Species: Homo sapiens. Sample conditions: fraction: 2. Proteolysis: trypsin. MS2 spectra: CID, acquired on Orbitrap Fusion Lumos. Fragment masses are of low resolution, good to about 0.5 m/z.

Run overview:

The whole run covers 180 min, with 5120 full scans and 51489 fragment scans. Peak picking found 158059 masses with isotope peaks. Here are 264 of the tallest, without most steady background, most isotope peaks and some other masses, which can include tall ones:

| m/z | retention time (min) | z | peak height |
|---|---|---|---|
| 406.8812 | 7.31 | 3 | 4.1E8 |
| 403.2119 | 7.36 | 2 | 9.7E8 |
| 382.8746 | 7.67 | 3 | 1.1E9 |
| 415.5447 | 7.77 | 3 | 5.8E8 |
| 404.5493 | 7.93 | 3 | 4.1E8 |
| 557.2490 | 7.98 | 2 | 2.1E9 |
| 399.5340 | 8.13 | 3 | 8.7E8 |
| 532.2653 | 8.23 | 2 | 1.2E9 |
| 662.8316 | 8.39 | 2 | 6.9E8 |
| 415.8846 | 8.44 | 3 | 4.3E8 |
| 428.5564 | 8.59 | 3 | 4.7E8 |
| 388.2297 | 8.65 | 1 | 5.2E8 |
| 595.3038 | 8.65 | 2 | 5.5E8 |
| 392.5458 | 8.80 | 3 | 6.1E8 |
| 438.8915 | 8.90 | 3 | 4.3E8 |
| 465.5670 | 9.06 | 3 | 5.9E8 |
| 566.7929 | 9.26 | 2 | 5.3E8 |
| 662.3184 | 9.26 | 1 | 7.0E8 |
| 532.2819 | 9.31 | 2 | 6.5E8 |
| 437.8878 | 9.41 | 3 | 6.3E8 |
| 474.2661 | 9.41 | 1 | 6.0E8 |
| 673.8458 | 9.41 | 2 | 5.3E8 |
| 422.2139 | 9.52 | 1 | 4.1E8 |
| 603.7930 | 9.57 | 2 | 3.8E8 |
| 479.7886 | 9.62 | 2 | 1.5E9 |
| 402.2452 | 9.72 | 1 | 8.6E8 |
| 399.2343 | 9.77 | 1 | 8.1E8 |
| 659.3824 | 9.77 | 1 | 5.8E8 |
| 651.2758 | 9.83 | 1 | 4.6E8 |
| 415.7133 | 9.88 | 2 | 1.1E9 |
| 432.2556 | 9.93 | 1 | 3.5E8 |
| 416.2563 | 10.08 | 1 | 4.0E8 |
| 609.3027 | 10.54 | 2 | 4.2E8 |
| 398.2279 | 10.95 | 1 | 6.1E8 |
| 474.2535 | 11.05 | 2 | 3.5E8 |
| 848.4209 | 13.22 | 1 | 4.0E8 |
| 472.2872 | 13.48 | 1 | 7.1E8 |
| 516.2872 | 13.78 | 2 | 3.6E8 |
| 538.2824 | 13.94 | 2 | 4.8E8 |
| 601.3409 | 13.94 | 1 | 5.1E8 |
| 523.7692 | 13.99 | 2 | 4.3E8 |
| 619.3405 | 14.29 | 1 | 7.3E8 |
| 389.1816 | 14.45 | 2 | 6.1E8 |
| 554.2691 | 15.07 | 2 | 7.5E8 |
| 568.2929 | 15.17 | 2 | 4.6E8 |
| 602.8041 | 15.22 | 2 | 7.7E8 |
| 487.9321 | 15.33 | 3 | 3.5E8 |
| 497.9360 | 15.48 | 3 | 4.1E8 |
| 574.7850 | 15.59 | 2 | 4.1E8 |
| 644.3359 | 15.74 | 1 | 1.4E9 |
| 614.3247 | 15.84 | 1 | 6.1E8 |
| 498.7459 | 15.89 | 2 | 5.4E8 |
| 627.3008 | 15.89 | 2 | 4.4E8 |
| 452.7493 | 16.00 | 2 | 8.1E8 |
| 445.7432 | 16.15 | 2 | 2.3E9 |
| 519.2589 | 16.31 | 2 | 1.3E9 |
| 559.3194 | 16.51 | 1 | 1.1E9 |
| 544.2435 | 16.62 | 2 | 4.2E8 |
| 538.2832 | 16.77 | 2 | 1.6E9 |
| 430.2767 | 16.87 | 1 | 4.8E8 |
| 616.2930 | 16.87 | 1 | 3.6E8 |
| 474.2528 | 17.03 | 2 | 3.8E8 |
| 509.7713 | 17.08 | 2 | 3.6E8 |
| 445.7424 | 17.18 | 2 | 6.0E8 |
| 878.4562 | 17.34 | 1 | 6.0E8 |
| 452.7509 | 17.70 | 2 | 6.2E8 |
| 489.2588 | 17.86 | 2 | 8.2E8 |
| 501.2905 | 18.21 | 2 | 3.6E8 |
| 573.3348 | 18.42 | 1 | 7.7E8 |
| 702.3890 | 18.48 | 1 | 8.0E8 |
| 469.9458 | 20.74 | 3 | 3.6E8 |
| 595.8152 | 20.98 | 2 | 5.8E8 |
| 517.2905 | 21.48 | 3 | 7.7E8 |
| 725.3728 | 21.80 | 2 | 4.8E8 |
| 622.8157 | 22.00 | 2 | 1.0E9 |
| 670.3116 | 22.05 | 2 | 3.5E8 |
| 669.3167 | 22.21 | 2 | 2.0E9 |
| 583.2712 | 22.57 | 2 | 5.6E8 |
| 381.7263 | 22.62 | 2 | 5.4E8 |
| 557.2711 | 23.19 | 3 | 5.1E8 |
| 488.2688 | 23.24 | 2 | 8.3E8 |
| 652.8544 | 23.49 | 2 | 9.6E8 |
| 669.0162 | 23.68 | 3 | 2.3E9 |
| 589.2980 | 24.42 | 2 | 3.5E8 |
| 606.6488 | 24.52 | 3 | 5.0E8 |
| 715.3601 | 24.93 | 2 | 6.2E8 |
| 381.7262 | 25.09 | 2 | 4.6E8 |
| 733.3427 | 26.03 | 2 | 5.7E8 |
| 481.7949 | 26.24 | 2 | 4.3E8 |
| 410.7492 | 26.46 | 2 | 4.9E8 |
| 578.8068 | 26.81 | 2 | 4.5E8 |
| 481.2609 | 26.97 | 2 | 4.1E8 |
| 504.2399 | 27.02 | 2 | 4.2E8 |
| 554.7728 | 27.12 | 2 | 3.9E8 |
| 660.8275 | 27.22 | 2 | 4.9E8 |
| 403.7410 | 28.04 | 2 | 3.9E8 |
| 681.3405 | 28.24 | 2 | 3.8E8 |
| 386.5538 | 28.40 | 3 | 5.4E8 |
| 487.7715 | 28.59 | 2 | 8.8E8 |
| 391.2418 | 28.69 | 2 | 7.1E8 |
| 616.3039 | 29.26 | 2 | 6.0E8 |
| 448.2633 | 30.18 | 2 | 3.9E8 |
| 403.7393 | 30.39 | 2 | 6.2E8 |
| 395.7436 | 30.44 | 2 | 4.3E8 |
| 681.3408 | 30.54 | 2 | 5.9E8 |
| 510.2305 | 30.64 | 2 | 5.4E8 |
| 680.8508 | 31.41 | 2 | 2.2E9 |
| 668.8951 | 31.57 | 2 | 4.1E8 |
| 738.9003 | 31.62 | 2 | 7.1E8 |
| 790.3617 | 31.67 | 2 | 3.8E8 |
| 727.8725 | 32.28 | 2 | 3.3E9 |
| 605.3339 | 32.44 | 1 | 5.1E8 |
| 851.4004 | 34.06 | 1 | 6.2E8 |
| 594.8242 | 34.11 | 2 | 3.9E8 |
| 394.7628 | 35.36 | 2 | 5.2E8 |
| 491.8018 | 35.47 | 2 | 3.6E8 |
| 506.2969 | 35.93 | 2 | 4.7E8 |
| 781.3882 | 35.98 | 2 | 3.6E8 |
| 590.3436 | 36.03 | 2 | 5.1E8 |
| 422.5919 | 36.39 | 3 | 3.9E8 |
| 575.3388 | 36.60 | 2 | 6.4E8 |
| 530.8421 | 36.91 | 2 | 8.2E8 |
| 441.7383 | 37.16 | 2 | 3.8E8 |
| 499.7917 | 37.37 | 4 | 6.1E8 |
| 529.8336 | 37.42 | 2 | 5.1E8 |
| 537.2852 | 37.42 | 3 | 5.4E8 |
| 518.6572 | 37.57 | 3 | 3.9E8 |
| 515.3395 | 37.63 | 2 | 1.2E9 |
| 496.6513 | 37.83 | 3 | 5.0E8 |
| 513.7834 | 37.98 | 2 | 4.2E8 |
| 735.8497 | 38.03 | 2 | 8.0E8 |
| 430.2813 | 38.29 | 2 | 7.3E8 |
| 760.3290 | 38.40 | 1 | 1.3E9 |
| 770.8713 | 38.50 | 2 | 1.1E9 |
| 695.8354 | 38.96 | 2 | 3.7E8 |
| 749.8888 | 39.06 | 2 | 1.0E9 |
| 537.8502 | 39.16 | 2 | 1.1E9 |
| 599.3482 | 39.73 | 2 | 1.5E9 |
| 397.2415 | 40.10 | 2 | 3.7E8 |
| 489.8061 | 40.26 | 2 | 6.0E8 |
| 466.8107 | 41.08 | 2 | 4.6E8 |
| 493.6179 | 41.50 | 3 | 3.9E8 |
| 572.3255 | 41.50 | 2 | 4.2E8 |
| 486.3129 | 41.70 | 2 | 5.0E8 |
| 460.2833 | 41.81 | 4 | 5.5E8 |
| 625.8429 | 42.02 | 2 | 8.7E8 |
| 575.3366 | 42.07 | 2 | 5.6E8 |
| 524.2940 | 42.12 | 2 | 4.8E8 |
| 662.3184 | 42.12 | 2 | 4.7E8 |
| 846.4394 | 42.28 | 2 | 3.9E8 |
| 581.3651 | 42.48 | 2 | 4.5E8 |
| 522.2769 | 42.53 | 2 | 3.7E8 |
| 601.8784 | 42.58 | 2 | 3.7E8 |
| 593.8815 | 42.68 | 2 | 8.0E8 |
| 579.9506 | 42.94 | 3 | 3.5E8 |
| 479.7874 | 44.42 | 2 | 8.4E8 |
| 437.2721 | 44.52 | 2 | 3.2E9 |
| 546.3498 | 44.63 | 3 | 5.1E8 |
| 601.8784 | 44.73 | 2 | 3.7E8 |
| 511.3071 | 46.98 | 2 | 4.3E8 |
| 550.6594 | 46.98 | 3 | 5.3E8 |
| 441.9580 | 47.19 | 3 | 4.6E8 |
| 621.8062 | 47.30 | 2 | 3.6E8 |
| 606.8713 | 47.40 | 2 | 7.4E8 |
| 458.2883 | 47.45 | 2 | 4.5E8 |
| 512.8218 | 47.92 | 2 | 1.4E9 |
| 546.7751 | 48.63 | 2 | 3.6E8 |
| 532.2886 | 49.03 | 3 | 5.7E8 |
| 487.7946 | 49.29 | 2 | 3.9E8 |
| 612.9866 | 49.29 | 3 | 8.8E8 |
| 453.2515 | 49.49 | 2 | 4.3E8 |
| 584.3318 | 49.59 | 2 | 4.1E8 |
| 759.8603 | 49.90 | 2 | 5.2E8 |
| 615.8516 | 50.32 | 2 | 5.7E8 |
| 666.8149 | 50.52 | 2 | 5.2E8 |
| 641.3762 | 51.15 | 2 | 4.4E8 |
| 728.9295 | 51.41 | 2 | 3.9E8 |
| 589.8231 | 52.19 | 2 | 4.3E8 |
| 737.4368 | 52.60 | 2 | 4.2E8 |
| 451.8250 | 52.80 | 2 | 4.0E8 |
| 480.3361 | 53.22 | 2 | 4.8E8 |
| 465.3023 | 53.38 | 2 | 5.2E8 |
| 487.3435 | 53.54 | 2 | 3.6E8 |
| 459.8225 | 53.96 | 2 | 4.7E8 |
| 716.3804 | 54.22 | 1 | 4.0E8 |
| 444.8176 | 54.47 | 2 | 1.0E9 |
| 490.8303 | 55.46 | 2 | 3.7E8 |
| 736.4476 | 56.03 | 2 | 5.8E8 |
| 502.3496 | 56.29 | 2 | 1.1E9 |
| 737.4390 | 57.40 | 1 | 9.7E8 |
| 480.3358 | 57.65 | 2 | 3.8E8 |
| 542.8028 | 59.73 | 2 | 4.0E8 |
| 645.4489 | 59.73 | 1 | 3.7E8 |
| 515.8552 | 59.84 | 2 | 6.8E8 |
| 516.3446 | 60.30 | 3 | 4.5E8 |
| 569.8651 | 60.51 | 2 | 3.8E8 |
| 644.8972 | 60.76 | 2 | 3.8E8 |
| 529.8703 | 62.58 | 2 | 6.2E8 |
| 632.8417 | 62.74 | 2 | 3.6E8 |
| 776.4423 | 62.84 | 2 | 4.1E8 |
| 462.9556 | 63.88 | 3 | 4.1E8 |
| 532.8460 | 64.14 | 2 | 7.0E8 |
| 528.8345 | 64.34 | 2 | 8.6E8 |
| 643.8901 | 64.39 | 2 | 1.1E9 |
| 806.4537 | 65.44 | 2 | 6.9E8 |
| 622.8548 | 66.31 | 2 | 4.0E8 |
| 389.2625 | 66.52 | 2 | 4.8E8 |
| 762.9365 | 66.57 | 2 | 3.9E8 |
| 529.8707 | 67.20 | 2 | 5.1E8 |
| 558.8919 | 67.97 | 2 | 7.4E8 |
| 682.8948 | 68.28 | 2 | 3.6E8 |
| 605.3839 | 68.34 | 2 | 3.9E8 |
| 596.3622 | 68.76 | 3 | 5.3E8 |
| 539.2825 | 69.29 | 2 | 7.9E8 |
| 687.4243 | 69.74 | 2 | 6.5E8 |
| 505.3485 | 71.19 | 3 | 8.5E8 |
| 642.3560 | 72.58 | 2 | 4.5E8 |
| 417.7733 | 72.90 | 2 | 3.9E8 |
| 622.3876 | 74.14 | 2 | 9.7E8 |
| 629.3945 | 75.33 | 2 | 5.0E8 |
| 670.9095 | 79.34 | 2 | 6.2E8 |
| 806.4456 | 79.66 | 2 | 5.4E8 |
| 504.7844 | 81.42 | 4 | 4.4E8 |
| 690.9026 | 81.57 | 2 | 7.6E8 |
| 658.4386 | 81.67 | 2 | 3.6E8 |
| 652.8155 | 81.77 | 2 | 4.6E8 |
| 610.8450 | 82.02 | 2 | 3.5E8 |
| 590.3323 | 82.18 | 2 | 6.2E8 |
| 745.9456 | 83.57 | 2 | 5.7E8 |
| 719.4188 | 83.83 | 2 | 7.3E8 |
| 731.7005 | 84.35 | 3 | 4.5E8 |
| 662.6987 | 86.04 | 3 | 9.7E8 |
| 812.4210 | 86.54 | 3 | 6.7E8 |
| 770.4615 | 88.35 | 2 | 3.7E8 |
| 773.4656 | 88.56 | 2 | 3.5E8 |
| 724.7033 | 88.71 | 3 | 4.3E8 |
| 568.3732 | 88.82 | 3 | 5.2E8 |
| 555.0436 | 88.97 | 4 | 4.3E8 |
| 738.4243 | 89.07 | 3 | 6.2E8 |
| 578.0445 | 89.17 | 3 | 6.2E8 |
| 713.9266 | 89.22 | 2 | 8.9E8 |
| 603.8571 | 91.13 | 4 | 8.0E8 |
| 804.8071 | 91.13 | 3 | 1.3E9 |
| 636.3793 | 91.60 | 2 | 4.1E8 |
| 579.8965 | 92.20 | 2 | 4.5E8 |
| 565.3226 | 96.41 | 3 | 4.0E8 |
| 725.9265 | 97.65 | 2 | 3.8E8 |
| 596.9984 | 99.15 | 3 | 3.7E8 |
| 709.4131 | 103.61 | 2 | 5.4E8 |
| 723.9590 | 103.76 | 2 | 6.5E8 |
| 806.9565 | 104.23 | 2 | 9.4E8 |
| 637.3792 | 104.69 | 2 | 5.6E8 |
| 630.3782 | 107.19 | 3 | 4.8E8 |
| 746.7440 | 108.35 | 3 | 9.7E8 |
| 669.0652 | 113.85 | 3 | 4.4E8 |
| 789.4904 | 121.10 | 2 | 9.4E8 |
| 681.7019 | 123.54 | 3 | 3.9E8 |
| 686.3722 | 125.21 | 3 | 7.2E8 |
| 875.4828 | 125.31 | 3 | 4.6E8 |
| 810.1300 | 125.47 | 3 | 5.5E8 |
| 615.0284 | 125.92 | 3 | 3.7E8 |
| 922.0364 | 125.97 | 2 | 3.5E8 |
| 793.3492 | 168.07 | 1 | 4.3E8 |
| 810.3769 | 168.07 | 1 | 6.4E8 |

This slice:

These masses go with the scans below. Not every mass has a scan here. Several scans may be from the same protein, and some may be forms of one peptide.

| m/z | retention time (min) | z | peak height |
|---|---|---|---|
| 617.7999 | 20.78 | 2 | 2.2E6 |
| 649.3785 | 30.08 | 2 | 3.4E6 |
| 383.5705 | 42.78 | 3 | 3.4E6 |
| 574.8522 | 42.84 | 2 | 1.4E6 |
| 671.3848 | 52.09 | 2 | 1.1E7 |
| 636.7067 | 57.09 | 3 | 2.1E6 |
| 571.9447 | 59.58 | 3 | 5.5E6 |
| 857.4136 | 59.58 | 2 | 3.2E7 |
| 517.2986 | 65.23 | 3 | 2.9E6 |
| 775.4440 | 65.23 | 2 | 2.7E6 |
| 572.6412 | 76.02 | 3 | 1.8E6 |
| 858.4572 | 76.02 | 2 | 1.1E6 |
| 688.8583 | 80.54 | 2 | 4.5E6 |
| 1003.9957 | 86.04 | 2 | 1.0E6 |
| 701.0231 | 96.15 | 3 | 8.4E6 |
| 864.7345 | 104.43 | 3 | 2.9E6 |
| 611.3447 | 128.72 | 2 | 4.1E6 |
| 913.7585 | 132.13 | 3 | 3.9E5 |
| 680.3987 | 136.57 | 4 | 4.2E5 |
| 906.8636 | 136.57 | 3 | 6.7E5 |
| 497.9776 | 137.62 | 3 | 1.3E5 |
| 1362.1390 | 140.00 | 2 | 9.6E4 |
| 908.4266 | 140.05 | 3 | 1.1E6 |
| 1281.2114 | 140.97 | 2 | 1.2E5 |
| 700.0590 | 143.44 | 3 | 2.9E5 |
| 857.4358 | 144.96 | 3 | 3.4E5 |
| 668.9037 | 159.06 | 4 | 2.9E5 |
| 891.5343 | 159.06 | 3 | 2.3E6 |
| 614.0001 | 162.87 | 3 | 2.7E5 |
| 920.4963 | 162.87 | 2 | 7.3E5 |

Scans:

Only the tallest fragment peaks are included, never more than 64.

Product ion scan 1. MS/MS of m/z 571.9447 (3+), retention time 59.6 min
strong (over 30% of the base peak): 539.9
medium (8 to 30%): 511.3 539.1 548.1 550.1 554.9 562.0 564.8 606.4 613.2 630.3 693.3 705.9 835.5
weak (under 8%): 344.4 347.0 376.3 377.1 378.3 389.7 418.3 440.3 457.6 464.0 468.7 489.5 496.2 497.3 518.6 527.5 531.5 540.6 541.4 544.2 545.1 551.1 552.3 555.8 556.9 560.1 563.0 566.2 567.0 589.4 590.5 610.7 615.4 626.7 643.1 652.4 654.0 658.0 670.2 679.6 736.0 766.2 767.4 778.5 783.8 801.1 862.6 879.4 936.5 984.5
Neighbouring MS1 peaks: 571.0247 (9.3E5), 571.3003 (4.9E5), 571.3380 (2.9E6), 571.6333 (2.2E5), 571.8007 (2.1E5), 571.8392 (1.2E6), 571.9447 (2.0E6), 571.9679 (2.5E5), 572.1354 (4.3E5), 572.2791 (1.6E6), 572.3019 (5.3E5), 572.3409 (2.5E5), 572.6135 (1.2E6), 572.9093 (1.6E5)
Assigned peaks: 606.4 = y5; 879.4 = y7 +WS; 440.3 = y7^2+; 936.5 = y8 +G; 550.1 = y9^2+ +Y; 658.0 = y11^2+ +SQ; 615.4 = b4; 778.5 = b5 +Y; 835.5 = b6 +G; 511.3 = b7^2+ +W; 554.9 = b8^2+ +S; 705.9 = b11^2+ +GNM; 693.3 = y6 or y12^2+
Top hit: [TMT6plex]-VASQYGWSGNMER - 0.99
Protein: Endoplasmin (HSP90B1, P14625) (or a close relative)

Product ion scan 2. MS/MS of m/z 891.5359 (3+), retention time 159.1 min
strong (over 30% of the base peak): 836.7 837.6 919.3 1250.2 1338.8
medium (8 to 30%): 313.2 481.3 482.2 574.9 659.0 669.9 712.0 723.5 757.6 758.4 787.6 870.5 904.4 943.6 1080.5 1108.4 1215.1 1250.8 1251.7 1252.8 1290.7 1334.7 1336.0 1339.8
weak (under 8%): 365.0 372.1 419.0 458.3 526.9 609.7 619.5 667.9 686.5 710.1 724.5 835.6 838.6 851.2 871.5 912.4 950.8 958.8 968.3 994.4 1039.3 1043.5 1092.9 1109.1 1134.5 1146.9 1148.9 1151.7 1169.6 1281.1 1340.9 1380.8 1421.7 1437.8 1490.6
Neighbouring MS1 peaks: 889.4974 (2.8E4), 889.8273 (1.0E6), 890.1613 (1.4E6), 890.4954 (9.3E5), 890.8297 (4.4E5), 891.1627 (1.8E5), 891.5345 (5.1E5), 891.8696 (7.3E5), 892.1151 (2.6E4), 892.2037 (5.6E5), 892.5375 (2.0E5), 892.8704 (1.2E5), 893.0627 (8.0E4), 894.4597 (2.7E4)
Assigned peaks: 458.3 = y4; 686.5 = y6 +DL; 757.6 = y7 +A; 1251.7 = y12; 1338.8 = y13 +S; 669.9 = y13^2+; 1437.8 = y14 +V; 919.3 = y18^2+; 723.5 = b5; 836.7 = b6 +I; 1148.9 = b9 +PQS; 574.9 = b9^2+; 1334.7 = b11 +SV; 1421.7 = b12 +S; 958.8 = b17^2+; 1108.4 = b20^2+ +ADL; 1250.2 = b23^2+ +GLI; 870.5 = y8 or y17^2+; 724.5 = b5 iso1; 837.6 = b6 iso1; 1252.8 = y12 iso1; 1339.8 = y13 iso1
Top hit: [TMT6plex]-APVIIIPQSSVSPNAVIADLGLIR - 0.90
Protein: Intermembrane lipid transfer protein VPS13C (VPS13C, Q709C8)

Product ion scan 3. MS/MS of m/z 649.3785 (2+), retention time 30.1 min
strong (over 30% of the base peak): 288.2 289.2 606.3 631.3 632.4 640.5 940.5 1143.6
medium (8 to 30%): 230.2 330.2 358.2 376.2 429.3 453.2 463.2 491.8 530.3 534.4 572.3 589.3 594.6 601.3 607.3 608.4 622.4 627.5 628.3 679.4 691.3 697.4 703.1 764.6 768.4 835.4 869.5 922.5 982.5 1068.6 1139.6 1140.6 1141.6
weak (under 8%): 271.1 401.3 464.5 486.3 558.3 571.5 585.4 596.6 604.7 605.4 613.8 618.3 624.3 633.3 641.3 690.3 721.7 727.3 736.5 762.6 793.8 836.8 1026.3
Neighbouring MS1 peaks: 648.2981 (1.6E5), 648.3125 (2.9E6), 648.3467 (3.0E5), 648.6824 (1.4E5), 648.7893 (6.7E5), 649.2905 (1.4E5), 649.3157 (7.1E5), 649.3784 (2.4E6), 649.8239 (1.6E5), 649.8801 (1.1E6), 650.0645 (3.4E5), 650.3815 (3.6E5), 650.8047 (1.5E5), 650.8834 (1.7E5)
Assigned peaks: 376.2 = y1 +K[TMT6plex]; 463.2 = y2 +S; 534.4 = y3 +A; 697.4 = y4 +Y; 768.4 = y5 +A; 869.5 = y6 +T; 940.5 = y7 +A; 358.2 = b1 +[TMT6plex]-Q; 429.3 = b2 +A; 530.3 = b3 +T; 601.3 = b4 +A; 835.4 = b6 +YA; 922.5 = b7 +S; 679.4 = y4-H2O; 330.2 = a1; 401.3 = a2; 736.5 = a5; 640.5 = p-H2O^2+
Top hit: [TMT6plex]-QATAYASK[TMT6plex] - 0.99
Protein: ATPase family AAA domain-containing protein 3B (ATAD3B, Q5T9A4) (or a close relative)

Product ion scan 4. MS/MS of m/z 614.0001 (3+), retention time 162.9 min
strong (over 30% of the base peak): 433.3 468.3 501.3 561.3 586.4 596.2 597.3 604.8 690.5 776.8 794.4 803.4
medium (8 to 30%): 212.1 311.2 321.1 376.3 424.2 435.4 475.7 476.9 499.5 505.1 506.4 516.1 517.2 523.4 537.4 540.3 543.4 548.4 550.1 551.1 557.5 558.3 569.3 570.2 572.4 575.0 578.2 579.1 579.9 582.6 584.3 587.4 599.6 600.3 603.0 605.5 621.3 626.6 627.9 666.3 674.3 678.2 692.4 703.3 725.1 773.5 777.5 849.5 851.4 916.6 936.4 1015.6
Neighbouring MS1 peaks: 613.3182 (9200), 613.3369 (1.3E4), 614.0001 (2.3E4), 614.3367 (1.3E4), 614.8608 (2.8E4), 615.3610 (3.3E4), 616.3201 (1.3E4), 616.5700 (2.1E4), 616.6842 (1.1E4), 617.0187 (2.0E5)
Assigned peaks: 435.4 = y3 +FLR; 506.4 = y4 +A; 621.3 = y5 +D; 692.4 = y6 +A; 936.4 = y8 +DE; 626.6 = b4; 773.5 = b5 +F; 575.0 = b8^2+ +MDE; 703.3 = b11^2+ +ADA; 776.8 = b12^2+ +F; 501.3 = b7-H2O^2+
Top hit: [TMT6plex]-GLLLFMDEADAFLR - 0.90
Protein: ATPase family AAA domain-containing protein 3B (ATAD3B, Q5T9A4)

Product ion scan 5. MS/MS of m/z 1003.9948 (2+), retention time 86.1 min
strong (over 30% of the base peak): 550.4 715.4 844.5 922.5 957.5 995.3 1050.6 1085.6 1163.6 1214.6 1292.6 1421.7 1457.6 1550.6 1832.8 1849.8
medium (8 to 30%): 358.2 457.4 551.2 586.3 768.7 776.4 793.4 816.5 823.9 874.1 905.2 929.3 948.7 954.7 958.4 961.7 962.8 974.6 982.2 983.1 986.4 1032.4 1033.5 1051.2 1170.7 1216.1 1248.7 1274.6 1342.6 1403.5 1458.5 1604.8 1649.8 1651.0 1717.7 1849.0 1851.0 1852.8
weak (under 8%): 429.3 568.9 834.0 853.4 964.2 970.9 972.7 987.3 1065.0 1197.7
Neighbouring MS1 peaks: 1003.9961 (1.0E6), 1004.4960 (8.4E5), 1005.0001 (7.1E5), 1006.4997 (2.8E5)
Assigned peaks: 550.4 = y4; 793.4 = y6 +QD; 922.5 = y7 +E; 1050.6 = y8 +Q; 1163.6 = y9 +L; 1292.6 = y10 +E; 1421.7 = y11 +E; 1550.6 = y12 +E; 1649.8 = y13 +V; 358.2 = b1 +[TMT6plex]-Q; 457.4 = b2 +V; 586.3 = b3 +E; 715.4 = b4 +E; 844.5 = b5 +E; 957.5 = b6 +L; 1085.6 = b7 +Q; 1214.6 = b8 +E; 1342.6 = b9 +Q; 1457.6 = b10 +D; 1604.8 = b11 +F; 1717.7 = b12 +L; 1832.8 = b13 +D; 1032.4 = y8-H2O; 1033.5 = y8-NH3; 1274.6 = y10-H2O; 1197.7 = b8-NH3; 429.3 = a2; 816.5 = a5; 995.3 = p-H2O^2+; 958.4 = b6 iso1; 1458.5 = b10 iso1
Top hit: [TMT6plex]-QVEEELQEQDFLDR - 0.99
Protein: Polyadenylate-binding protein-interacting protein 2B (PAIP2B, Q9ULR5)

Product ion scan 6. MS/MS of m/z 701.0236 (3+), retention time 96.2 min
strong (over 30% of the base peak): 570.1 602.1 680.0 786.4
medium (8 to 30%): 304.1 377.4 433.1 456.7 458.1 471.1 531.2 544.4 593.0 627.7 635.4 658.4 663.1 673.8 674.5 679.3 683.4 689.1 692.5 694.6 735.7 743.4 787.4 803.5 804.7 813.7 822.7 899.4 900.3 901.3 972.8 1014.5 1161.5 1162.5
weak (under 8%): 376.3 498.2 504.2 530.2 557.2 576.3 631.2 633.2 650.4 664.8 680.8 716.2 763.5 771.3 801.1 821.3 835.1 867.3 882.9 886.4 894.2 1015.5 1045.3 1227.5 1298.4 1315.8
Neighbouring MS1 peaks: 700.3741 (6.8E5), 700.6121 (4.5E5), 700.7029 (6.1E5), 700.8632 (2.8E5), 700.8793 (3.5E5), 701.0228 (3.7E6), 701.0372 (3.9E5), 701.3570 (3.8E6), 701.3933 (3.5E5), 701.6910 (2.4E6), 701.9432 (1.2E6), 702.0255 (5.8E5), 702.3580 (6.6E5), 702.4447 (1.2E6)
Assigned peaks: 304.1 = y2 +ER; 433.1 = y3 +E; 689.1 = y5 +QQ; 786.4 = y6 +P; 1014.5 = y8 +DL; 1161.5 = y9 +F; 1298.4 = y10 +H; 822.7 = y13^2+ +VM[Oxidation]V; 458.1 = b2 +[TMT6plex]-ID; 557.2 = b3 +V; 803.5 = b5 +M[Oxidation]V; 471.1 = b6^2+ +H; 544.4 = b7^2+ +F; 602.1 = b8^2+ +D; 1315.8 = b9 +L; 658.4 = b9^2+; 835.1 = b12^2+ +PQQ; 593.0 = b8-H2O^2+; 899.4 = y7 or b13^2+; 787.4 = y6 iso1; 1015.5 = y8 iso1; 1162.5 = y9 iso1
Top hit: [TMT6plex]-IDVM[Oxidation]VHFDLPQQEER - 0.99
Protein: ATPase family AAA domain-containing protein 3B (ATAD3B, Q5T9A4)

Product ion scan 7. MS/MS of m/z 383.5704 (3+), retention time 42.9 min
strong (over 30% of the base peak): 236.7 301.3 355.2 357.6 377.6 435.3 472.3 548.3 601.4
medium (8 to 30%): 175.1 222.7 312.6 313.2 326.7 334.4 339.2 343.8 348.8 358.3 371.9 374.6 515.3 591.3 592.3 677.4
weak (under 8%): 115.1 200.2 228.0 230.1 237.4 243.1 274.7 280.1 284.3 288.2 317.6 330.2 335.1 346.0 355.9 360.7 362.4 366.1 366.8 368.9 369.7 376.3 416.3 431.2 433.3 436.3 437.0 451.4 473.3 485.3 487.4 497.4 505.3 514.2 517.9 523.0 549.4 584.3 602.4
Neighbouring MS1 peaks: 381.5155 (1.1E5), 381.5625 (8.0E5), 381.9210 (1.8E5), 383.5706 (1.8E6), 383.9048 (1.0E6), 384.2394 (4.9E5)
Assigned peaks: 175.1 = y1 +R; 288.2 = y2 +L; 435.3 = y3 +F; 548.3 = y4 +I; 274.7 = y4^2+; 677.4 = y5 +E; 339.2 = y5^2+; 517.9 = y6^2+ +K[TMT6plex]; 472.3 = b2 +NK[TMT6plex]; 236.7 = b2^2+; 601.4 = b3 +E; 301.3 = b3^2+; 357.6 = b4^2+ +I; 431.2 = b5^2+ +F; 584.3 = b3-NH3; 348.8 = b4-H2O^2+; 377.6 = p-H2O^3+; 436.3 = y3 iso1; 473.3 = b2 iso1; 549.4 = y4 iso1; 602.4 = b3 iso1
Top hit: NK[TMT6plex]EIFLR - 0.99
Protein: Endoplasmin (HSP90B1, P14625) (or a close relative)

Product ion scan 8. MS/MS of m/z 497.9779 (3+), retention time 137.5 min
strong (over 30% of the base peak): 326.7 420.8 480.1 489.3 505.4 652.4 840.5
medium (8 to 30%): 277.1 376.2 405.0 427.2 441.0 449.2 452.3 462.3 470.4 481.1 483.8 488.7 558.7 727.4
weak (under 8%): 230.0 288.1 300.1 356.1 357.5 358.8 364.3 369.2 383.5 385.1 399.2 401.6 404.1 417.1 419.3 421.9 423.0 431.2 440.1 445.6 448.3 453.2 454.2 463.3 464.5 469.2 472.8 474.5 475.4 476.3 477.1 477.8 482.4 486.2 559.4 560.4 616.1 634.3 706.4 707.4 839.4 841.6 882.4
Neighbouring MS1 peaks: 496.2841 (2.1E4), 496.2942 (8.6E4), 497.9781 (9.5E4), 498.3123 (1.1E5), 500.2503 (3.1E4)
Assigned peaks: 376.2 = y1 +K[TMT6plex]; 505.4 = y2 +E; 652.4 = y3 +F; 326.7 = b5^2+; 558.7 = b9^2+; 420.8 = y5^2+ or b7^2+; 840.5 = y5 or b7
Top hit: RILRLSTFEK[TMT6plex] - 0.65; alternatively [TMT6plex]-GVIDLIFEK[TMT6plex] - 0.15; alternatively something else - 0.20
Protein: Serine/threonine-protein kinase 10 (STK10, O94804), if the peptide is right

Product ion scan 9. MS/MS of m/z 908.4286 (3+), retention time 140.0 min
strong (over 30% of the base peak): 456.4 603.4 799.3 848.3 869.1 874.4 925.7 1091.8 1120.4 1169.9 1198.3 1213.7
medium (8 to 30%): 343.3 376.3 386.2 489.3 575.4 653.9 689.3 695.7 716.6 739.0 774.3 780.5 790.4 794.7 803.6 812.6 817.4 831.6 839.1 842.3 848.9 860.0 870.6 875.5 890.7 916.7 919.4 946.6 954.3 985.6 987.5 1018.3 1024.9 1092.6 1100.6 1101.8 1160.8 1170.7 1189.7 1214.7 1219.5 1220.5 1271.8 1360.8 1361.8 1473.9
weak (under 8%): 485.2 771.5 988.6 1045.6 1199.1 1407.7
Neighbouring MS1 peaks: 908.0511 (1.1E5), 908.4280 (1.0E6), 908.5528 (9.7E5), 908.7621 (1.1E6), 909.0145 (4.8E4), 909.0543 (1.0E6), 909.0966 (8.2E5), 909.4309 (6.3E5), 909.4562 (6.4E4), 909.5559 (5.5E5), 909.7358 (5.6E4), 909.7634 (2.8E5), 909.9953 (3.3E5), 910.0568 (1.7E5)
Assigned peaks: 386.2 = y3 +GFY; 485.2 = y4 +V; 689.3 = y6 +FG; 817.4 = y7 +Q; 874.4 = y8 +G; 987.5 = y9 +I; 1100.6 = y10 +L; 790.4 = b5; 919.4 = b6 +E; 1219.5 = b9 +DGQ; 653.9 = b10^2+ +S; 1407.7 = b11 +T; 812.6 = b13^2+ +SE; 869.1 = b14^2+ +L; 925.7 = b15^2+ +I; 954.3 = b16^2+ +G; 1018.3 = b17^2+ +Q; 1091.8 = b18^2+ +F; 1120.4 = b19^2+ +G; 1169.9 = b20^2+ +V; 1198.3 = b21^2+ +G; 1271.8 = b22^2+ +F; 799.3 = y7-H2O; 739.0 = b12-H2O^2+; 803.6 = b13-H2O^2+; 860.0 = b14-H2O^2+; 875.5 = y8 iso1; 1101.8 = y10 iso1; 1220.5 = b9 iso1
Top hit: [TMT6plex]-MTEAQEDGQSTSELIGQFGVGFY - 0.90
Protein: Endoplasmin (HSP90B1, P14625)

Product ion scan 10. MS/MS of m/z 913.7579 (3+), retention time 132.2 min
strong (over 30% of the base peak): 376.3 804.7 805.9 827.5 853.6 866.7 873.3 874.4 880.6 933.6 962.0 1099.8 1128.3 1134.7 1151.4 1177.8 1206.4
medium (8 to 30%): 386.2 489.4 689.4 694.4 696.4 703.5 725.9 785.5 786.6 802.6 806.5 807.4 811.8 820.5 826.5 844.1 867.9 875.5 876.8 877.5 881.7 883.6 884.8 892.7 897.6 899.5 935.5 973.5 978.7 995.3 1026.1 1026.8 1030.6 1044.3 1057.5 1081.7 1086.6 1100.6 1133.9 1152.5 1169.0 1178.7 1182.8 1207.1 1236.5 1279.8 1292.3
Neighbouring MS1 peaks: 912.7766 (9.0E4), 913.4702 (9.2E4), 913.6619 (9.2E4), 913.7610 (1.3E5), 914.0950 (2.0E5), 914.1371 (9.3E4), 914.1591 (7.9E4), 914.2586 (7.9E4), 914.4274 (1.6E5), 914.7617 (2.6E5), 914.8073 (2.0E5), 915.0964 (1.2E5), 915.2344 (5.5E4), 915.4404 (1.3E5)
Relative to scan 9, the neutral mass is about 15.99 Da heavier. The peaks in common include scan 9's y3, y6 and y8. Shifted by that mass, divided by the ion's charge: scan 9's b5 to 806.5, b6 to 935.5, b13^2+ to 820.5, b14^2+ to 876.8, b15^2+ to 933.6.
Assigned peaks: 386.2 = y3 +GFY; 689.4 = y6 +FGV; 874.4 = y8 +GQ; 806.5 = b5; 935.5 = b6 +E; 820.5 = b13^2+; 876.8 = b14^2+ +L; 933.6 = b15^2+ +I; 962.0 = b16^2+ +G; 1026.1 = b17^2+ +Q; 1099.8 = b18^2+ +F; 1128.3 = b19^2+ +G; 1177.8 = b20^2+ +V; 1206.4 = b21^2+ +G; 1279.8 = b22^2+ +F; 703.5 = b11-H2O^2+; 875.5 = y8 iso1
Top hit: [TMT6plex]-M[Oxidation]TEAQEDGQSTSELIGQFGVGFY - 0.90
Protein: Endoplasmin (HSP90B1, P14625)

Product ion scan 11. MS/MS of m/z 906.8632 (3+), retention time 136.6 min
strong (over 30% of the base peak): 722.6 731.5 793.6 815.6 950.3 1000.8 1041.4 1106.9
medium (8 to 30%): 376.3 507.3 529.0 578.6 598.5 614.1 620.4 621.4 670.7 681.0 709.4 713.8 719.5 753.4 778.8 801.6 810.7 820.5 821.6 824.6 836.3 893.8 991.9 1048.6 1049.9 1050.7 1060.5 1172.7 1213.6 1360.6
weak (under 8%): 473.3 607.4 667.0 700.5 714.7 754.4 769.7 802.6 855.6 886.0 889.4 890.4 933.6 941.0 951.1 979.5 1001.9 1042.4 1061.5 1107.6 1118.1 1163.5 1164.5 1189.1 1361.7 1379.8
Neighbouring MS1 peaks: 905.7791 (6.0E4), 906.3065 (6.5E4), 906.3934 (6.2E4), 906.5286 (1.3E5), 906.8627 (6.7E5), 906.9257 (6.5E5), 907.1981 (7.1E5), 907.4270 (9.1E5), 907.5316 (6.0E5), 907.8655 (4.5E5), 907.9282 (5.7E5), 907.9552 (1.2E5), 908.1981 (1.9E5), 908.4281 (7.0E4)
Assigned peaks: 376.3 = y1 +K[TMT6plex]; 507.3 = y2 +M; 620.4 = y3 +L; 719.5 = y4 +V; 820.5 = y5 +T; 933.6 = y6 +L; 1048.6 = y7 +D; 1379.8 = y10 +SED; 700.5 = b2 +[TMT6plex]-LK[TMT6plex]; 529.0 = b5^2+ +PMQ; 578.6 = b6^2+ +V; 614.1 = b7^2+ +A; 670.7 = b8^2+ +L; 713.8 = b9^2+ +S; 778.8 = b10^2+ +E; 836.3 = b11^2+ +D; 893.8 = b12^2+ +D; 950.3 = b13^2+ +L; 1000.8 = b14^2+ +T; 1049.9 = b15^2+ +V; 1106.9 = b16^2+ +L; 621.4 = y3 iso1; 821.6 = y5 iso1
Top hit: [TMT6plex]-LK[TMT6plex]PMQVALSEDDLTVLMK[TMT6plex] - 0.99
Protein: Intermembrane lipid transfer protein VPS13C (VPS13C, Q709C8)

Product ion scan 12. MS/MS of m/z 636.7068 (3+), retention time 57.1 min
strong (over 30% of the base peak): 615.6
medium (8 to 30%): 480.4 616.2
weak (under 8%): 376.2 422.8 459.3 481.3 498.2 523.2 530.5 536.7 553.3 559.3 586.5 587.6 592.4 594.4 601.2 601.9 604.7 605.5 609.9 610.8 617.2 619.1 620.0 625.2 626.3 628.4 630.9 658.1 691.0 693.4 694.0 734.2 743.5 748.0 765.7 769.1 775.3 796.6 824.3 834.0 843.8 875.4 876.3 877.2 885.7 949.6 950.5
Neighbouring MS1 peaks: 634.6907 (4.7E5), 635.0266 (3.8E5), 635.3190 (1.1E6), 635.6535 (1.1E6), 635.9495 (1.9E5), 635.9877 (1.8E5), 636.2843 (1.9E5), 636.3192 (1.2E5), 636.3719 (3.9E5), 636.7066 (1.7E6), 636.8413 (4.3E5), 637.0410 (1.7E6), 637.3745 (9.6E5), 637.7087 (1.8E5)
Assigned peaks: 594.4 = y3 +AM[Oxidation]K[TMT6plex]; 949.6 = y6 +LEL; 480.4 = b4^2+; 658.1 = b7^2+ +LEL; 693.4 = b8^2+ +A; 592.4 = b6-H2O^2+; 630.9 = p-H2O^3+; 950.5 = y6 iso1
Top hit: [TMT6plex]-QK[TMT6plex]EDLELAM[Oxidation]K[TMT6plex] - 0.99
Protein: Serine/threonine-protein kinase 10 (STK10, O94804)

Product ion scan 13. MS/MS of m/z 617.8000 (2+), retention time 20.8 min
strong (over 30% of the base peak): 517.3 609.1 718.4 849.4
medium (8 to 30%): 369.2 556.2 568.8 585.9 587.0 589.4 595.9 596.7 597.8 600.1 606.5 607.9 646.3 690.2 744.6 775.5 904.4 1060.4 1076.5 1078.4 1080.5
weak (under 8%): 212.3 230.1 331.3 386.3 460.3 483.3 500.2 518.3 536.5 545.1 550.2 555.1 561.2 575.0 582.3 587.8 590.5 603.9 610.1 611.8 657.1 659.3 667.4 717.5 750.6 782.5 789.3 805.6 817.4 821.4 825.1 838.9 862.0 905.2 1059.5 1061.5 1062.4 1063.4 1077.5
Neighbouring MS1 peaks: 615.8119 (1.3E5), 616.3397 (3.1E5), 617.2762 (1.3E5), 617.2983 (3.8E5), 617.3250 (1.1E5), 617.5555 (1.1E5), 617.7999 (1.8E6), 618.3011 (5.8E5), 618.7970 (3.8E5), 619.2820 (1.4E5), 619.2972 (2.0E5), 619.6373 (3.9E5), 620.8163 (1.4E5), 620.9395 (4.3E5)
Assigned peaks: 386.3 = y3 +PNR; 517.3 = y4 +M; 646.3 = y5 +E; 775.5 = y6 +E; 904.4 = y7 +E; 331.3 = b1 +[TMT6plex]-T; 460.3 = b2 +E; 589.4 = b3 +E; 718.4 = b4 +E; 849.4 = b5 +M; 1060.4 = b7 +PN; 369.2 = y3-NH3; 500.2 = y4-NH3; 821.4 = a5; 609.1 = p-H2O^2+; 518.3 = y4 iso1; 590.5 = b3 iso1; 905.2 = y7 iso1; 1061.5 = b7 iso1
Top hit: [TMT6plex]-TEEEMPNR - 0.99
Protein: Centrosome-associated protein 350 (CEP350, Q5VT06)

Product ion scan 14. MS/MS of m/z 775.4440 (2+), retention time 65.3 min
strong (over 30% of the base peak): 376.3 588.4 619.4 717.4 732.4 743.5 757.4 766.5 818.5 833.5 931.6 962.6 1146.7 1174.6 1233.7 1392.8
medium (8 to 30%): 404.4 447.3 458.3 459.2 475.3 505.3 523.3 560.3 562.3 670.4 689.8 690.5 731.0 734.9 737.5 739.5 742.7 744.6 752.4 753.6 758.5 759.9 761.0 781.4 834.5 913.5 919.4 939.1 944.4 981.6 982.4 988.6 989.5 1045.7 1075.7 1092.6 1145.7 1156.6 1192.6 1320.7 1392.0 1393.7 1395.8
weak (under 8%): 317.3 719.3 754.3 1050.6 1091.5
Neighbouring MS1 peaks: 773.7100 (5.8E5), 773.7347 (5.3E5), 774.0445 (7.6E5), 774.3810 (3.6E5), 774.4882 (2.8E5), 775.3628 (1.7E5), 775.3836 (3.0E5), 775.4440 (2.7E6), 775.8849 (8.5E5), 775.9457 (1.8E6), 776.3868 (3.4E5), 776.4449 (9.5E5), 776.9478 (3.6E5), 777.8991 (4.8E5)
Assigned peaks: 505.3 = y2 +EK[TMT6plex]; 562.3 = y3 +G; 619.4 = y4 +G; 732.4 = y5 +L; 833.5 = y6 +T; 962.6 = y7 +E; 1075.7 = y8 +L; 1146.7 = y9 +A; 1233.7 = y10 +S; 317.3 = b1 +[TMT6plex]-S; 475.3 = b3 +SA; 588.4 = b4 +L; 717.4 = b5 +E; 818.5 = b6 +T; 931.6 = b7 +L; 988.6 = b8 +G; 1045.7 = b9 +G; 1174.6 = b10 +E; 913.5 = b7-H2O; 1156.6 = b10-H2O; 447.3 = a3; 560.3 = a4; 376.3 = y1 or a2; 766.5 = p-H2O^2+; 834.5 = y6 iso1; 989.5 = b8 iso1
Top hit: [TMT6plex]-SSALETLGGEK[TMT6plex] - 0.99
Protein: Serine/threonine-protein kinase 10 (STK10, O94804)

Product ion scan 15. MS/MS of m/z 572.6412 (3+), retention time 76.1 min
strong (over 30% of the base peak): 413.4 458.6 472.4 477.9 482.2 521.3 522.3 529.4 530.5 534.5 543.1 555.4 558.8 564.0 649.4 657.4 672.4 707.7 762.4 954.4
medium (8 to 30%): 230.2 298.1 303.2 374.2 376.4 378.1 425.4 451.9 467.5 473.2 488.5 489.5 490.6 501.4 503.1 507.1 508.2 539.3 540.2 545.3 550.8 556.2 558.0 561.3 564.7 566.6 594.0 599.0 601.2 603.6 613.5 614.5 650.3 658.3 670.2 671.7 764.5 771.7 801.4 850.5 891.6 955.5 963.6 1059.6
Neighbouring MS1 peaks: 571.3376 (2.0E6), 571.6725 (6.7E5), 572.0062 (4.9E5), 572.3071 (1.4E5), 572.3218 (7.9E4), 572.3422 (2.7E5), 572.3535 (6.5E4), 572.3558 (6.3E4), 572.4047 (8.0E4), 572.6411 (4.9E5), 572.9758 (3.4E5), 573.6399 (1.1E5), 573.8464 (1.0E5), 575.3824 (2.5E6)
Assigned peaks: 303.2 = y2 +QR; 374.2 = y3 +A; 521.3 = y4 +F; 649.4 = y5 +Q; 762.4 = y6 +I; 891.6 = y7 +E; 482.2 = y8^2+ +A; 1059.6 = y9 +P; 530.5 = y9^2+; 529.4 = b3 +[TMT6plex]-PAM; 657.4 = b4 +Q; 413.4 = b6^2+ +PA; 954.4 = b7 +E; 477.9 = b7^2+; 534.5 = b8^2+ +I; 707.7 = b11^2+ +QFA; 771.7 = b12^2+ +Q; 566.6 = p-H2O^3+; 658.3 = b4 iso1; 955.5 = b7 iso1
Top hit: [TMT6plex]-PAMQPAEIQFAQR - 0.99
Protein: Ribosomal RNA processing protein 1 homolog B (RRP1B, Q14684)

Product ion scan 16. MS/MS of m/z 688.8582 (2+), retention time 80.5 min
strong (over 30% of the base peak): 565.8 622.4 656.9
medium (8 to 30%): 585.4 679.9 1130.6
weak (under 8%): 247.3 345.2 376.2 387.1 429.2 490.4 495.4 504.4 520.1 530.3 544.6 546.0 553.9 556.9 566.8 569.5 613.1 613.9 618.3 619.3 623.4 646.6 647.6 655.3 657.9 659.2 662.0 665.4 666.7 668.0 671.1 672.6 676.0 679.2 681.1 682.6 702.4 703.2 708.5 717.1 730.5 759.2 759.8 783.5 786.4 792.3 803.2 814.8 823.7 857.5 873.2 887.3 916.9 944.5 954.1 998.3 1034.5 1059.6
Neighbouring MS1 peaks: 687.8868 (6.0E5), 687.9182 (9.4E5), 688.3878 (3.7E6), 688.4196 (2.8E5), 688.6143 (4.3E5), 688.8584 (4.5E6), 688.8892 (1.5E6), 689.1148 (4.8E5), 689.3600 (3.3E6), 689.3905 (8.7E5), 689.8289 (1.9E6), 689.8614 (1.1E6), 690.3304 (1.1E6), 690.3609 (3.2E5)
Assigned peaks: 247.3 = y2 +LD; 792.3 = y8; 585.4 = b3 +[TMT6plex]-ELI; 672.6 = b4 +S; 857.5 = b6 +NA; 944.5 = b7 +S; 1059.6 = b8 +D; 1130.6 = b9 +A; 679.9 = p-H2O^2+
Top hit: [TMT6plex]-ELISNASDALD - 0.90
Protein: Endoplasmin (HSP90B1, P14625) (or a close relative)

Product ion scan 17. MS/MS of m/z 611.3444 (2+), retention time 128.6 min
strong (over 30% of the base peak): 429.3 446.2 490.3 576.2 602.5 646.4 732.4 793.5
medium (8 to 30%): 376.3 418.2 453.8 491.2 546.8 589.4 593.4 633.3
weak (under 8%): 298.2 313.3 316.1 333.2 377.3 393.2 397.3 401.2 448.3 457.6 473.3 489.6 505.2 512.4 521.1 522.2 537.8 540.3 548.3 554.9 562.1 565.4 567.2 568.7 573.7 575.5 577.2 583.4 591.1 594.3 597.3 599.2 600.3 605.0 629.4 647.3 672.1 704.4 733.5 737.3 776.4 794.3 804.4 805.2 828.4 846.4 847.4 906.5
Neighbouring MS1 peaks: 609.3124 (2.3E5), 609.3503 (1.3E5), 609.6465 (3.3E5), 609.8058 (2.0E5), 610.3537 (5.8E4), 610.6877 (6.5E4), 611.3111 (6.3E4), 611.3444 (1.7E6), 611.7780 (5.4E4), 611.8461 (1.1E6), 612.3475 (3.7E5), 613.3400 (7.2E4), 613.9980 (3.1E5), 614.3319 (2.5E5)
Assigned peaks: 376.3 = y1 +K[TMT6plex]; 490.3 = y2 +N; 589.4 = y3 +V; 646.4 = y4 +G; 793.5 = y5 +F; 397.3 = y5^2+; 453.8 = y6^2+ +L; 546.8 = y7^2+ +W; 316.1 = b2 +[Acetyl]-SW; 429.3 = b3 +L; 576.2 = b4 +F; 633.3 = b5 +G; 732.4 = b6 +V; 846.4 = b7 +N; 473.3 = y2-NH3; 629.4 = y4-NH3; 776.4 = y5-NH3; 298.2 = b2-H2O; 401.2 = a3; 704.4 = a6; 602.5 = p-H2O^2+; 377.3 = y1 iso1; 491.2 = y2 iso1; 577.2 = b4 iso1; 647.3 = y4 iso1; 733.5 = b6 iso1; 794.3 = y5 iso1; 847.4 = b7 iso1
Top hit: [Acetyl]-SWLFGVNK[TMT6plex] - 0.99
Protein: ATPase family AAA domain-containing protein 3B (ATAD3B, Q5T9A4)

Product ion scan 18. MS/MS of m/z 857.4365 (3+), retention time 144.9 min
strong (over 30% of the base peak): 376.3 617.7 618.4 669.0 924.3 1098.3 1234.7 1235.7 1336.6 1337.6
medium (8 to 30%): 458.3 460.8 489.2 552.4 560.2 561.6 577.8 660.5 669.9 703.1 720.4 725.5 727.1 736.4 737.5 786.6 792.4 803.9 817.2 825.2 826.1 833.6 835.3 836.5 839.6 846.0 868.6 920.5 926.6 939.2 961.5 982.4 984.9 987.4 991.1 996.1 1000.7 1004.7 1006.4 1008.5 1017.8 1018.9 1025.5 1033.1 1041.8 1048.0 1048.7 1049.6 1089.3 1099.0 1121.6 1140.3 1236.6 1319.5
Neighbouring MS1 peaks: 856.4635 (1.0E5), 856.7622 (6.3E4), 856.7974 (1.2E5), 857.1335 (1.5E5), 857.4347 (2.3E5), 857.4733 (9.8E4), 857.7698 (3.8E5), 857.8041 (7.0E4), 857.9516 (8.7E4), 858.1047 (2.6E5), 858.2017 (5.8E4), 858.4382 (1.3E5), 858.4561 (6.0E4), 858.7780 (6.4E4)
Assigned peaks: 376.3 = y3 +NSR; 489.2 = y4 +I; 560.2 = y5 +A; 720.4 = y6 +C[Carbamidomethyl]; 835.3 = y7 +D; 982.4 = y8 +F; 1336.6 = y11 +PEQ; 669.0 = y11^2+; 725.5 = y12^2+ +L; 736.4 = b4; 920.5 = b6 +LA; 1121.6 = b8 +SN; 1234.7 = b9 +L; 868.6 = b13^2+; 1041.8 = b16^2+ +DC[Carbamidomethyl]A; 1098.3 = b17^2+ +I; 1319.5 = y11-NH3; 737.5 = b4 iso1; 836.5 = y7 iso1; 1235.7 = b9 iso1; 1337.6 = y11 iso1
Top hit: [TMT6plex]-FM[Oxidation]LVLASNLPEQFDC[Carbamidomethyl]AINSR - 0.99
Protein: ATPase family AAA domain-containing protein 3B (ATAD3B, Q5T9A4)

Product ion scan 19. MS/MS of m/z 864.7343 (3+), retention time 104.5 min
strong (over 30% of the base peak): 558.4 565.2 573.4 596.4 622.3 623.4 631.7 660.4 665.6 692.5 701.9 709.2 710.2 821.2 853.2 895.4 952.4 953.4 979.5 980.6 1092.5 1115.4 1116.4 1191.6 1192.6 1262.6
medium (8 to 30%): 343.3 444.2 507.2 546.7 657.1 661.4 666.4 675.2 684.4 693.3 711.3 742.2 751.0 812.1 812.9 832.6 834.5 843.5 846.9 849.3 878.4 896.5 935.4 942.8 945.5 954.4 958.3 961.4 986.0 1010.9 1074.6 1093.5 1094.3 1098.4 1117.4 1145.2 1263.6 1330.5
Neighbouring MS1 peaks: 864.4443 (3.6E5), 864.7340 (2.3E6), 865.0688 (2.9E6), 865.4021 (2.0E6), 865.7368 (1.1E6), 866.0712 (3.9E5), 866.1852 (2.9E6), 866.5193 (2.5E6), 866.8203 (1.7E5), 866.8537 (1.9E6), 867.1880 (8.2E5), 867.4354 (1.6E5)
Assigned peaks: 565.2 = y4; 622.3 = y5 +G; 709.2 = y6 +S; 895.4 = y7 +W; 952.4 = y8 +G; 1115.4 = y9 +Y; 558.4 = y9^2+; 1330.5 = y11 +SQ; 665.6 = y11^2+; 751.0 = y13^2+ +VA; 1010.9 = y18^2+; 343.3 = b1 +[TMT6plex]-L; 444.2 = b2 +T; 573.4 = b3 +E; 660.4 = b4 +S; 979.5 = b7 +PC[Trioxidation]A; 1092.5 = b8 +L; 1191.6 = b9 +V; 1262.6 = b10 +A; 631.7 = b10^2+; 675.2 = b11^2+ +S; 821.2 = b13^2+ +QY; 849.3 = b14^2+ +G; 986.0 = b16^2+ +WS; 1145.2 = b19^2+ +GNM[Oxidation]; 878.4 = y7-NH3; 935.4 = y8-NH3; 961.4 = b7-H2O; 1074.6 = b8-H2O; 812.1 = b13-H2O^2+; 623.4 = y5 iso1; 661.4 = b4 iso1; 710.2 = y6 iso1; 896.5 = y7 iso1; 953.4 = y8 iso1; 980.6 = b7 iso1; 1093.5 = b8 iso1; 1116.4 = y9 iso1; 1192.6 = b9 iso1; 1263.6 = b10 iso1
Top hit: [TMT6plex]-LTESPC[Trioxidation]ALVASQYGWSGNM[Oxidation]ER - 0.85; alternatively something else - 0.15
Protein: Endoplasmin (HSP90B1, P14625)

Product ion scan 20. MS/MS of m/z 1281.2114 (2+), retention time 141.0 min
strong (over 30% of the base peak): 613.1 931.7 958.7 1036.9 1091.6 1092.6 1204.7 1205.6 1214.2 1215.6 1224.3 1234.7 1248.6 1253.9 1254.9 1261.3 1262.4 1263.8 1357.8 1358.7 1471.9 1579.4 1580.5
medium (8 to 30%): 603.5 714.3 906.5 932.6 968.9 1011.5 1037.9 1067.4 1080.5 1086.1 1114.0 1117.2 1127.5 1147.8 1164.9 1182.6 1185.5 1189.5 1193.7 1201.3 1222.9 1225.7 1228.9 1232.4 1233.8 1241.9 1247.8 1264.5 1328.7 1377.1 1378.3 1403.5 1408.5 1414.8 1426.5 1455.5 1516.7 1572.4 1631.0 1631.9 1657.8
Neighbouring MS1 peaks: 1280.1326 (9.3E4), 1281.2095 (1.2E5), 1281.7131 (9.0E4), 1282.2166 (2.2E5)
Assigned peaks: 603.5 = y3 +VQK[TMT6plex]; 931.7 = y6 +SQI; 1147.8 = y8 +TD; 1357.8 = y10 +PL; 1091.6 = b7; 1204.7 = b8 +L; 1414.8 = b10 +PL; 1631.0 = b12 +TD; 714.3 = a5; 932.6 = y6 iso1; 1092.6 = b7 iso1; 1631.9 = b12 iso1
Top hit: [TMT6plex]-AAPC[Carbamidomethyl]IYWLPLTDSQIVQK[TMT6plex] - 0.90
Protein: Apoptotic chromatin condensation inducer in the nucleus (ACIN1, Q9UKV3)

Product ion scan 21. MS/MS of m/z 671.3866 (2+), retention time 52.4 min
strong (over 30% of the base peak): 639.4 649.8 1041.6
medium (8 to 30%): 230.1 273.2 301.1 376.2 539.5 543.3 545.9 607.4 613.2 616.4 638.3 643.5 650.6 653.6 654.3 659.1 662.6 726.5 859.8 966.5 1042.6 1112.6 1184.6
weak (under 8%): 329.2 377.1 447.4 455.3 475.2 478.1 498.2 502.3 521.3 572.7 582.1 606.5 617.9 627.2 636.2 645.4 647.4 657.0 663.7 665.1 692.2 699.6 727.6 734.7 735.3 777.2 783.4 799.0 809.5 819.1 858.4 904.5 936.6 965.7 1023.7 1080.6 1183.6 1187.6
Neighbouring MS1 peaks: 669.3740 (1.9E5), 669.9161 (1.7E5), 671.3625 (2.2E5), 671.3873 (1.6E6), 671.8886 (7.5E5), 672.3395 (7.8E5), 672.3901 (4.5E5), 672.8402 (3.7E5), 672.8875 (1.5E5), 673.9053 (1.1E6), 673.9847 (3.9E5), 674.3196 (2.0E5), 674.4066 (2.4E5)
Assigned peaks: 616.4 = y6; 1041.6 = y10; 521.3 = y10^2+; 301.1 = b1 +[TMT6plex]-A; 613.2 = b4 +PSQ; 726.5 = b5 +L; 936.6 = b7 +PL; 1080.6 = b9 +SG; 502.3 = y5-NH3; 273.2 = a1; 662.6 = p-H2O^2+; 727.6 = b5 iso1; 1042.6 = y10 iso1
Top hit: [TMT6plex]-APSQLPLSGSR - 0.50; alternatively something else - 0.50
Protein: Kinesin-like protein KIFC1 (KIFC1, Q9BW19), if the peptide is right

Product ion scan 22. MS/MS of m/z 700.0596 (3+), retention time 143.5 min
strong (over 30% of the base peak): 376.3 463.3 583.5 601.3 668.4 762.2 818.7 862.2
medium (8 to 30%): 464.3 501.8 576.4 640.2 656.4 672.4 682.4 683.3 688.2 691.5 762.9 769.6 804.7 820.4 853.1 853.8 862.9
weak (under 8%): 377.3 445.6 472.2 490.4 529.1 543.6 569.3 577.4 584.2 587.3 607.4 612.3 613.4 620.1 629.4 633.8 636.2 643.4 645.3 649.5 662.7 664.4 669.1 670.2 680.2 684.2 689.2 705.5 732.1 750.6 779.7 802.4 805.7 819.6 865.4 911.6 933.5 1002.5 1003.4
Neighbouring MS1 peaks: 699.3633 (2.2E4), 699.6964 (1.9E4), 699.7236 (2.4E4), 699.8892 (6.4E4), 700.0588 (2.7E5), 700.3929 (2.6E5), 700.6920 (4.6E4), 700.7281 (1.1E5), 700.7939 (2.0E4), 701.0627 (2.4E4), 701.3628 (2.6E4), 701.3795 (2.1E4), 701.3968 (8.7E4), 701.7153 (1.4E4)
Assigned peaks: 376.3 = y1 +K[TMT6plex]; 463.3 = y2 +S; 576.4 = y3 +L; 705.5 = y4 +E; 820.4 = y5 +D; 933.5 = y6 +L; 1002.5 = b6; 501.8 = b6^2+; 583.5 = b7^2+ +Y; 640.2 = b8^2+ +L; 762.2 = b10^2+ +DE; 818.7 = b11^2+ +L; 862.2 = b12^2+ +S; 853.1 = b12-H2O^2+ or y12-NH3^2+; 464.3 = y2 iso1; 577.4 = y3 iso1
Top hit: [TMT6plex]-FHFIDIYLDELSK[TMT6plex] - 0.99
Protein: Ribosomal RNA processing protein 1 homolog B (RRP1B, Q14684)

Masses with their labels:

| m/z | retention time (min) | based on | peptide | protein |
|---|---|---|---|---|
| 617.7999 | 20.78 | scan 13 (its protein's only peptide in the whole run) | [TMT6plex]-TEEEMPNR | CEP350 (rests on one peptide) |
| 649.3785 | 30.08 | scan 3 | [TMT6plex]-QATAYASK[TMT6plex] | ATAD3B (or a close relative) |
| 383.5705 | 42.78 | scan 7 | NK[TMT6plex]EIFLR | HSP90B1 (or a close relative) |
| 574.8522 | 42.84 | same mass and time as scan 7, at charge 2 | NK[TMT6plex]EIFLR | HSP90B1 (or a close relative) |
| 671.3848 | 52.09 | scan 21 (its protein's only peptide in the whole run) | [TMT6plex]-APSQLPLSGSR (uncertain) | KIFC1, if the peptide is right (rests on one peptide) |
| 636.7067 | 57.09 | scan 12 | [TMT6plex]-QK[TMT6plex]EDLELAM[Oxidation]K[TMT6plex] | STK10 |
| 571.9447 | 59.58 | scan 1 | [TMT6plex]-VASQYGWSGNMER | HSP90B1 (or a close relative) |
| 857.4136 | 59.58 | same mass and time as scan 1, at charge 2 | [TMT6plex]-VASQYGWSGNMER | HSP90B1 (or a close relative) |
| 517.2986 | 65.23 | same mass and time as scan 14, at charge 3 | [TMT6plex]-SSALETLGGEK[TMT6plex] | STK10 |
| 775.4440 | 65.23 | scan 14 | [TMT6plex]-SSALETLGGEK[TMT6plex] | STK10 |
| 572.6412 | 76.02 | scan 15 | [TMT6plex]-PAMQPAEIQFAQR | RRP1B |
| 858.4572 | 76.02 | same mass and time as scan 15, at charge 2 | [TMT6plex]-PAMQPAEIQFAQR | RRP1B |
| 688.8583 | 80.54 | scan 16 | [TMT6plex]-ELISNASDALD | HSP90B1 (or a close relative) |
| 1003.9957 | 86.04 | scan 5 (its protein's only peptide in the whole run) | [TMT6plex]-QVEEELQEQDFLDR | PAIP2B (rests on one peptide) |
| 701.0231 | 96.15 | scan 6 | [TMT6plex]-IDVM[Oxidation]VHFDLPQQEER | ATAD3B |
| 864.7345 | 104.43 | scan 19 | [TMT6plex]-LTESPC[Trioxidation]ALVASQYGWSGNM[Oxidation]ER | HSP90B1 |
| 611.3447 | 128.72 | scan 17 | [Acetyl]-SWLFGVNK[TMT6plex] | ATAD3B |
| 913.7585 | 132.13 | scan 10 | [TMT6plex]-M[Oxidation]TEAQEDGQSTSELIGQFGVGFY | HSP90B1 |
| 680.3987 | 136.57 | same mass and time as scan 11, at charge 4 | [TMT6plex]-LK[TMT6plex]PMQVALSEDDLTVLMK[TMT6plex] | VPS13C |
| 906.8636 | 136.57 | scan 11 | [TMT6plex]-LK[TMT6plex]PMQVALSEDDLTVLMK[TMT6plex] | VPS13C |
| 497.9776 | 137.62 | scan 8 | RILRLSTFEK[TMT6plex] (uncertain) | STK10, if the peptide is right |
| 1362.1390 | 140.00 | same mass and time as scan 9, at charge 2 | [TMT6plex]-MTEAQEDGQSTSELIGQFGVGFY | HSP90B1 |
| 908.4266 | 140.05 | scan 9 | [TMT6plex]-MTEAQEDGQSTSELIGQFGVGFY | HSP90B1 |
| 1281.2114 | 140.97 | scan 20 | [TMT6plex]-AAPC[Carbamidomethyl]IYWLPLTDSQIVQK[TMT6plex] | ACIN1 |
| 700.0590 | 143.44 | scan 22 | [TMT6plex]-FHFIDIYLDELSK[TMT6plex] | RRP1B |
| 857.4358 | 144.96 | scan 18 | [TMT6plex]-FM[Oxidation]LVLASNLPEQFDC[Carbamidomethyl]AINSR | ATAD3B |
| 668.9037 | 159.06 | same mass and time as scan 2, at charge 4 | [TMT6plex]-APVIIIPQSSVSPNAVIADLGLIR | VPS13C |
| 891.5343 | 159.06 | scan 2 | [TMT6plex]-APVIIIPQSSVSPNAVIADLGLIR | VPS13C |
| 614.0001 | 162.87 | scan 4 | [TMT6plex]-GLLLFMDEADAFLR | ATAD3B |
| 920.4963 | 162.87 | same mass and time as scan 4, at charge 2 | [TMT6plex]-GLLLFMDEADAFLR | ATAD3B |

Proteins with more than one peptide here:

- Scans 1, 7, 9, 10, 16 and 19: 5 peptides of Endoplasmin (HSP90B1, P14625). These scans cover residues 96-113, 178-200 and 640-660 of its 803 residues. 3 of the peptides could also come from a close relative.
- Scans 2 and 11: 2 peptides of Intermembrane lipid transfer protein VPS13C (VPS13C, Q709C8). These scans cover residues 1762-1785 and 1863-1880 of its 3753 residues.
- Scans 3, 4, 6, 17 and 18: 5 peptides of ATPase family AAA domain-containing protein 3B (ATAD3B, Q5T9A4). These scans cover residues 2-9, 405-418, 447-481 and 538-545 of its 648 residues. 1 of the peptides could also come from a close relative.
- Scans 12 and 14: 2 peptides of Serine/threonine-protein kinase 10 (STK10, O94804). These scans cover residues 454-464 and 702-711 of its 968 residues. Scan 8 may belong here too.
- Scans 15 and 22: 2 peptides of Ribosomal RNA processing protein 1 homolog B (RRP1B, Q14684). These scans cover residues 3-15 and 166-178 of its 758 residues.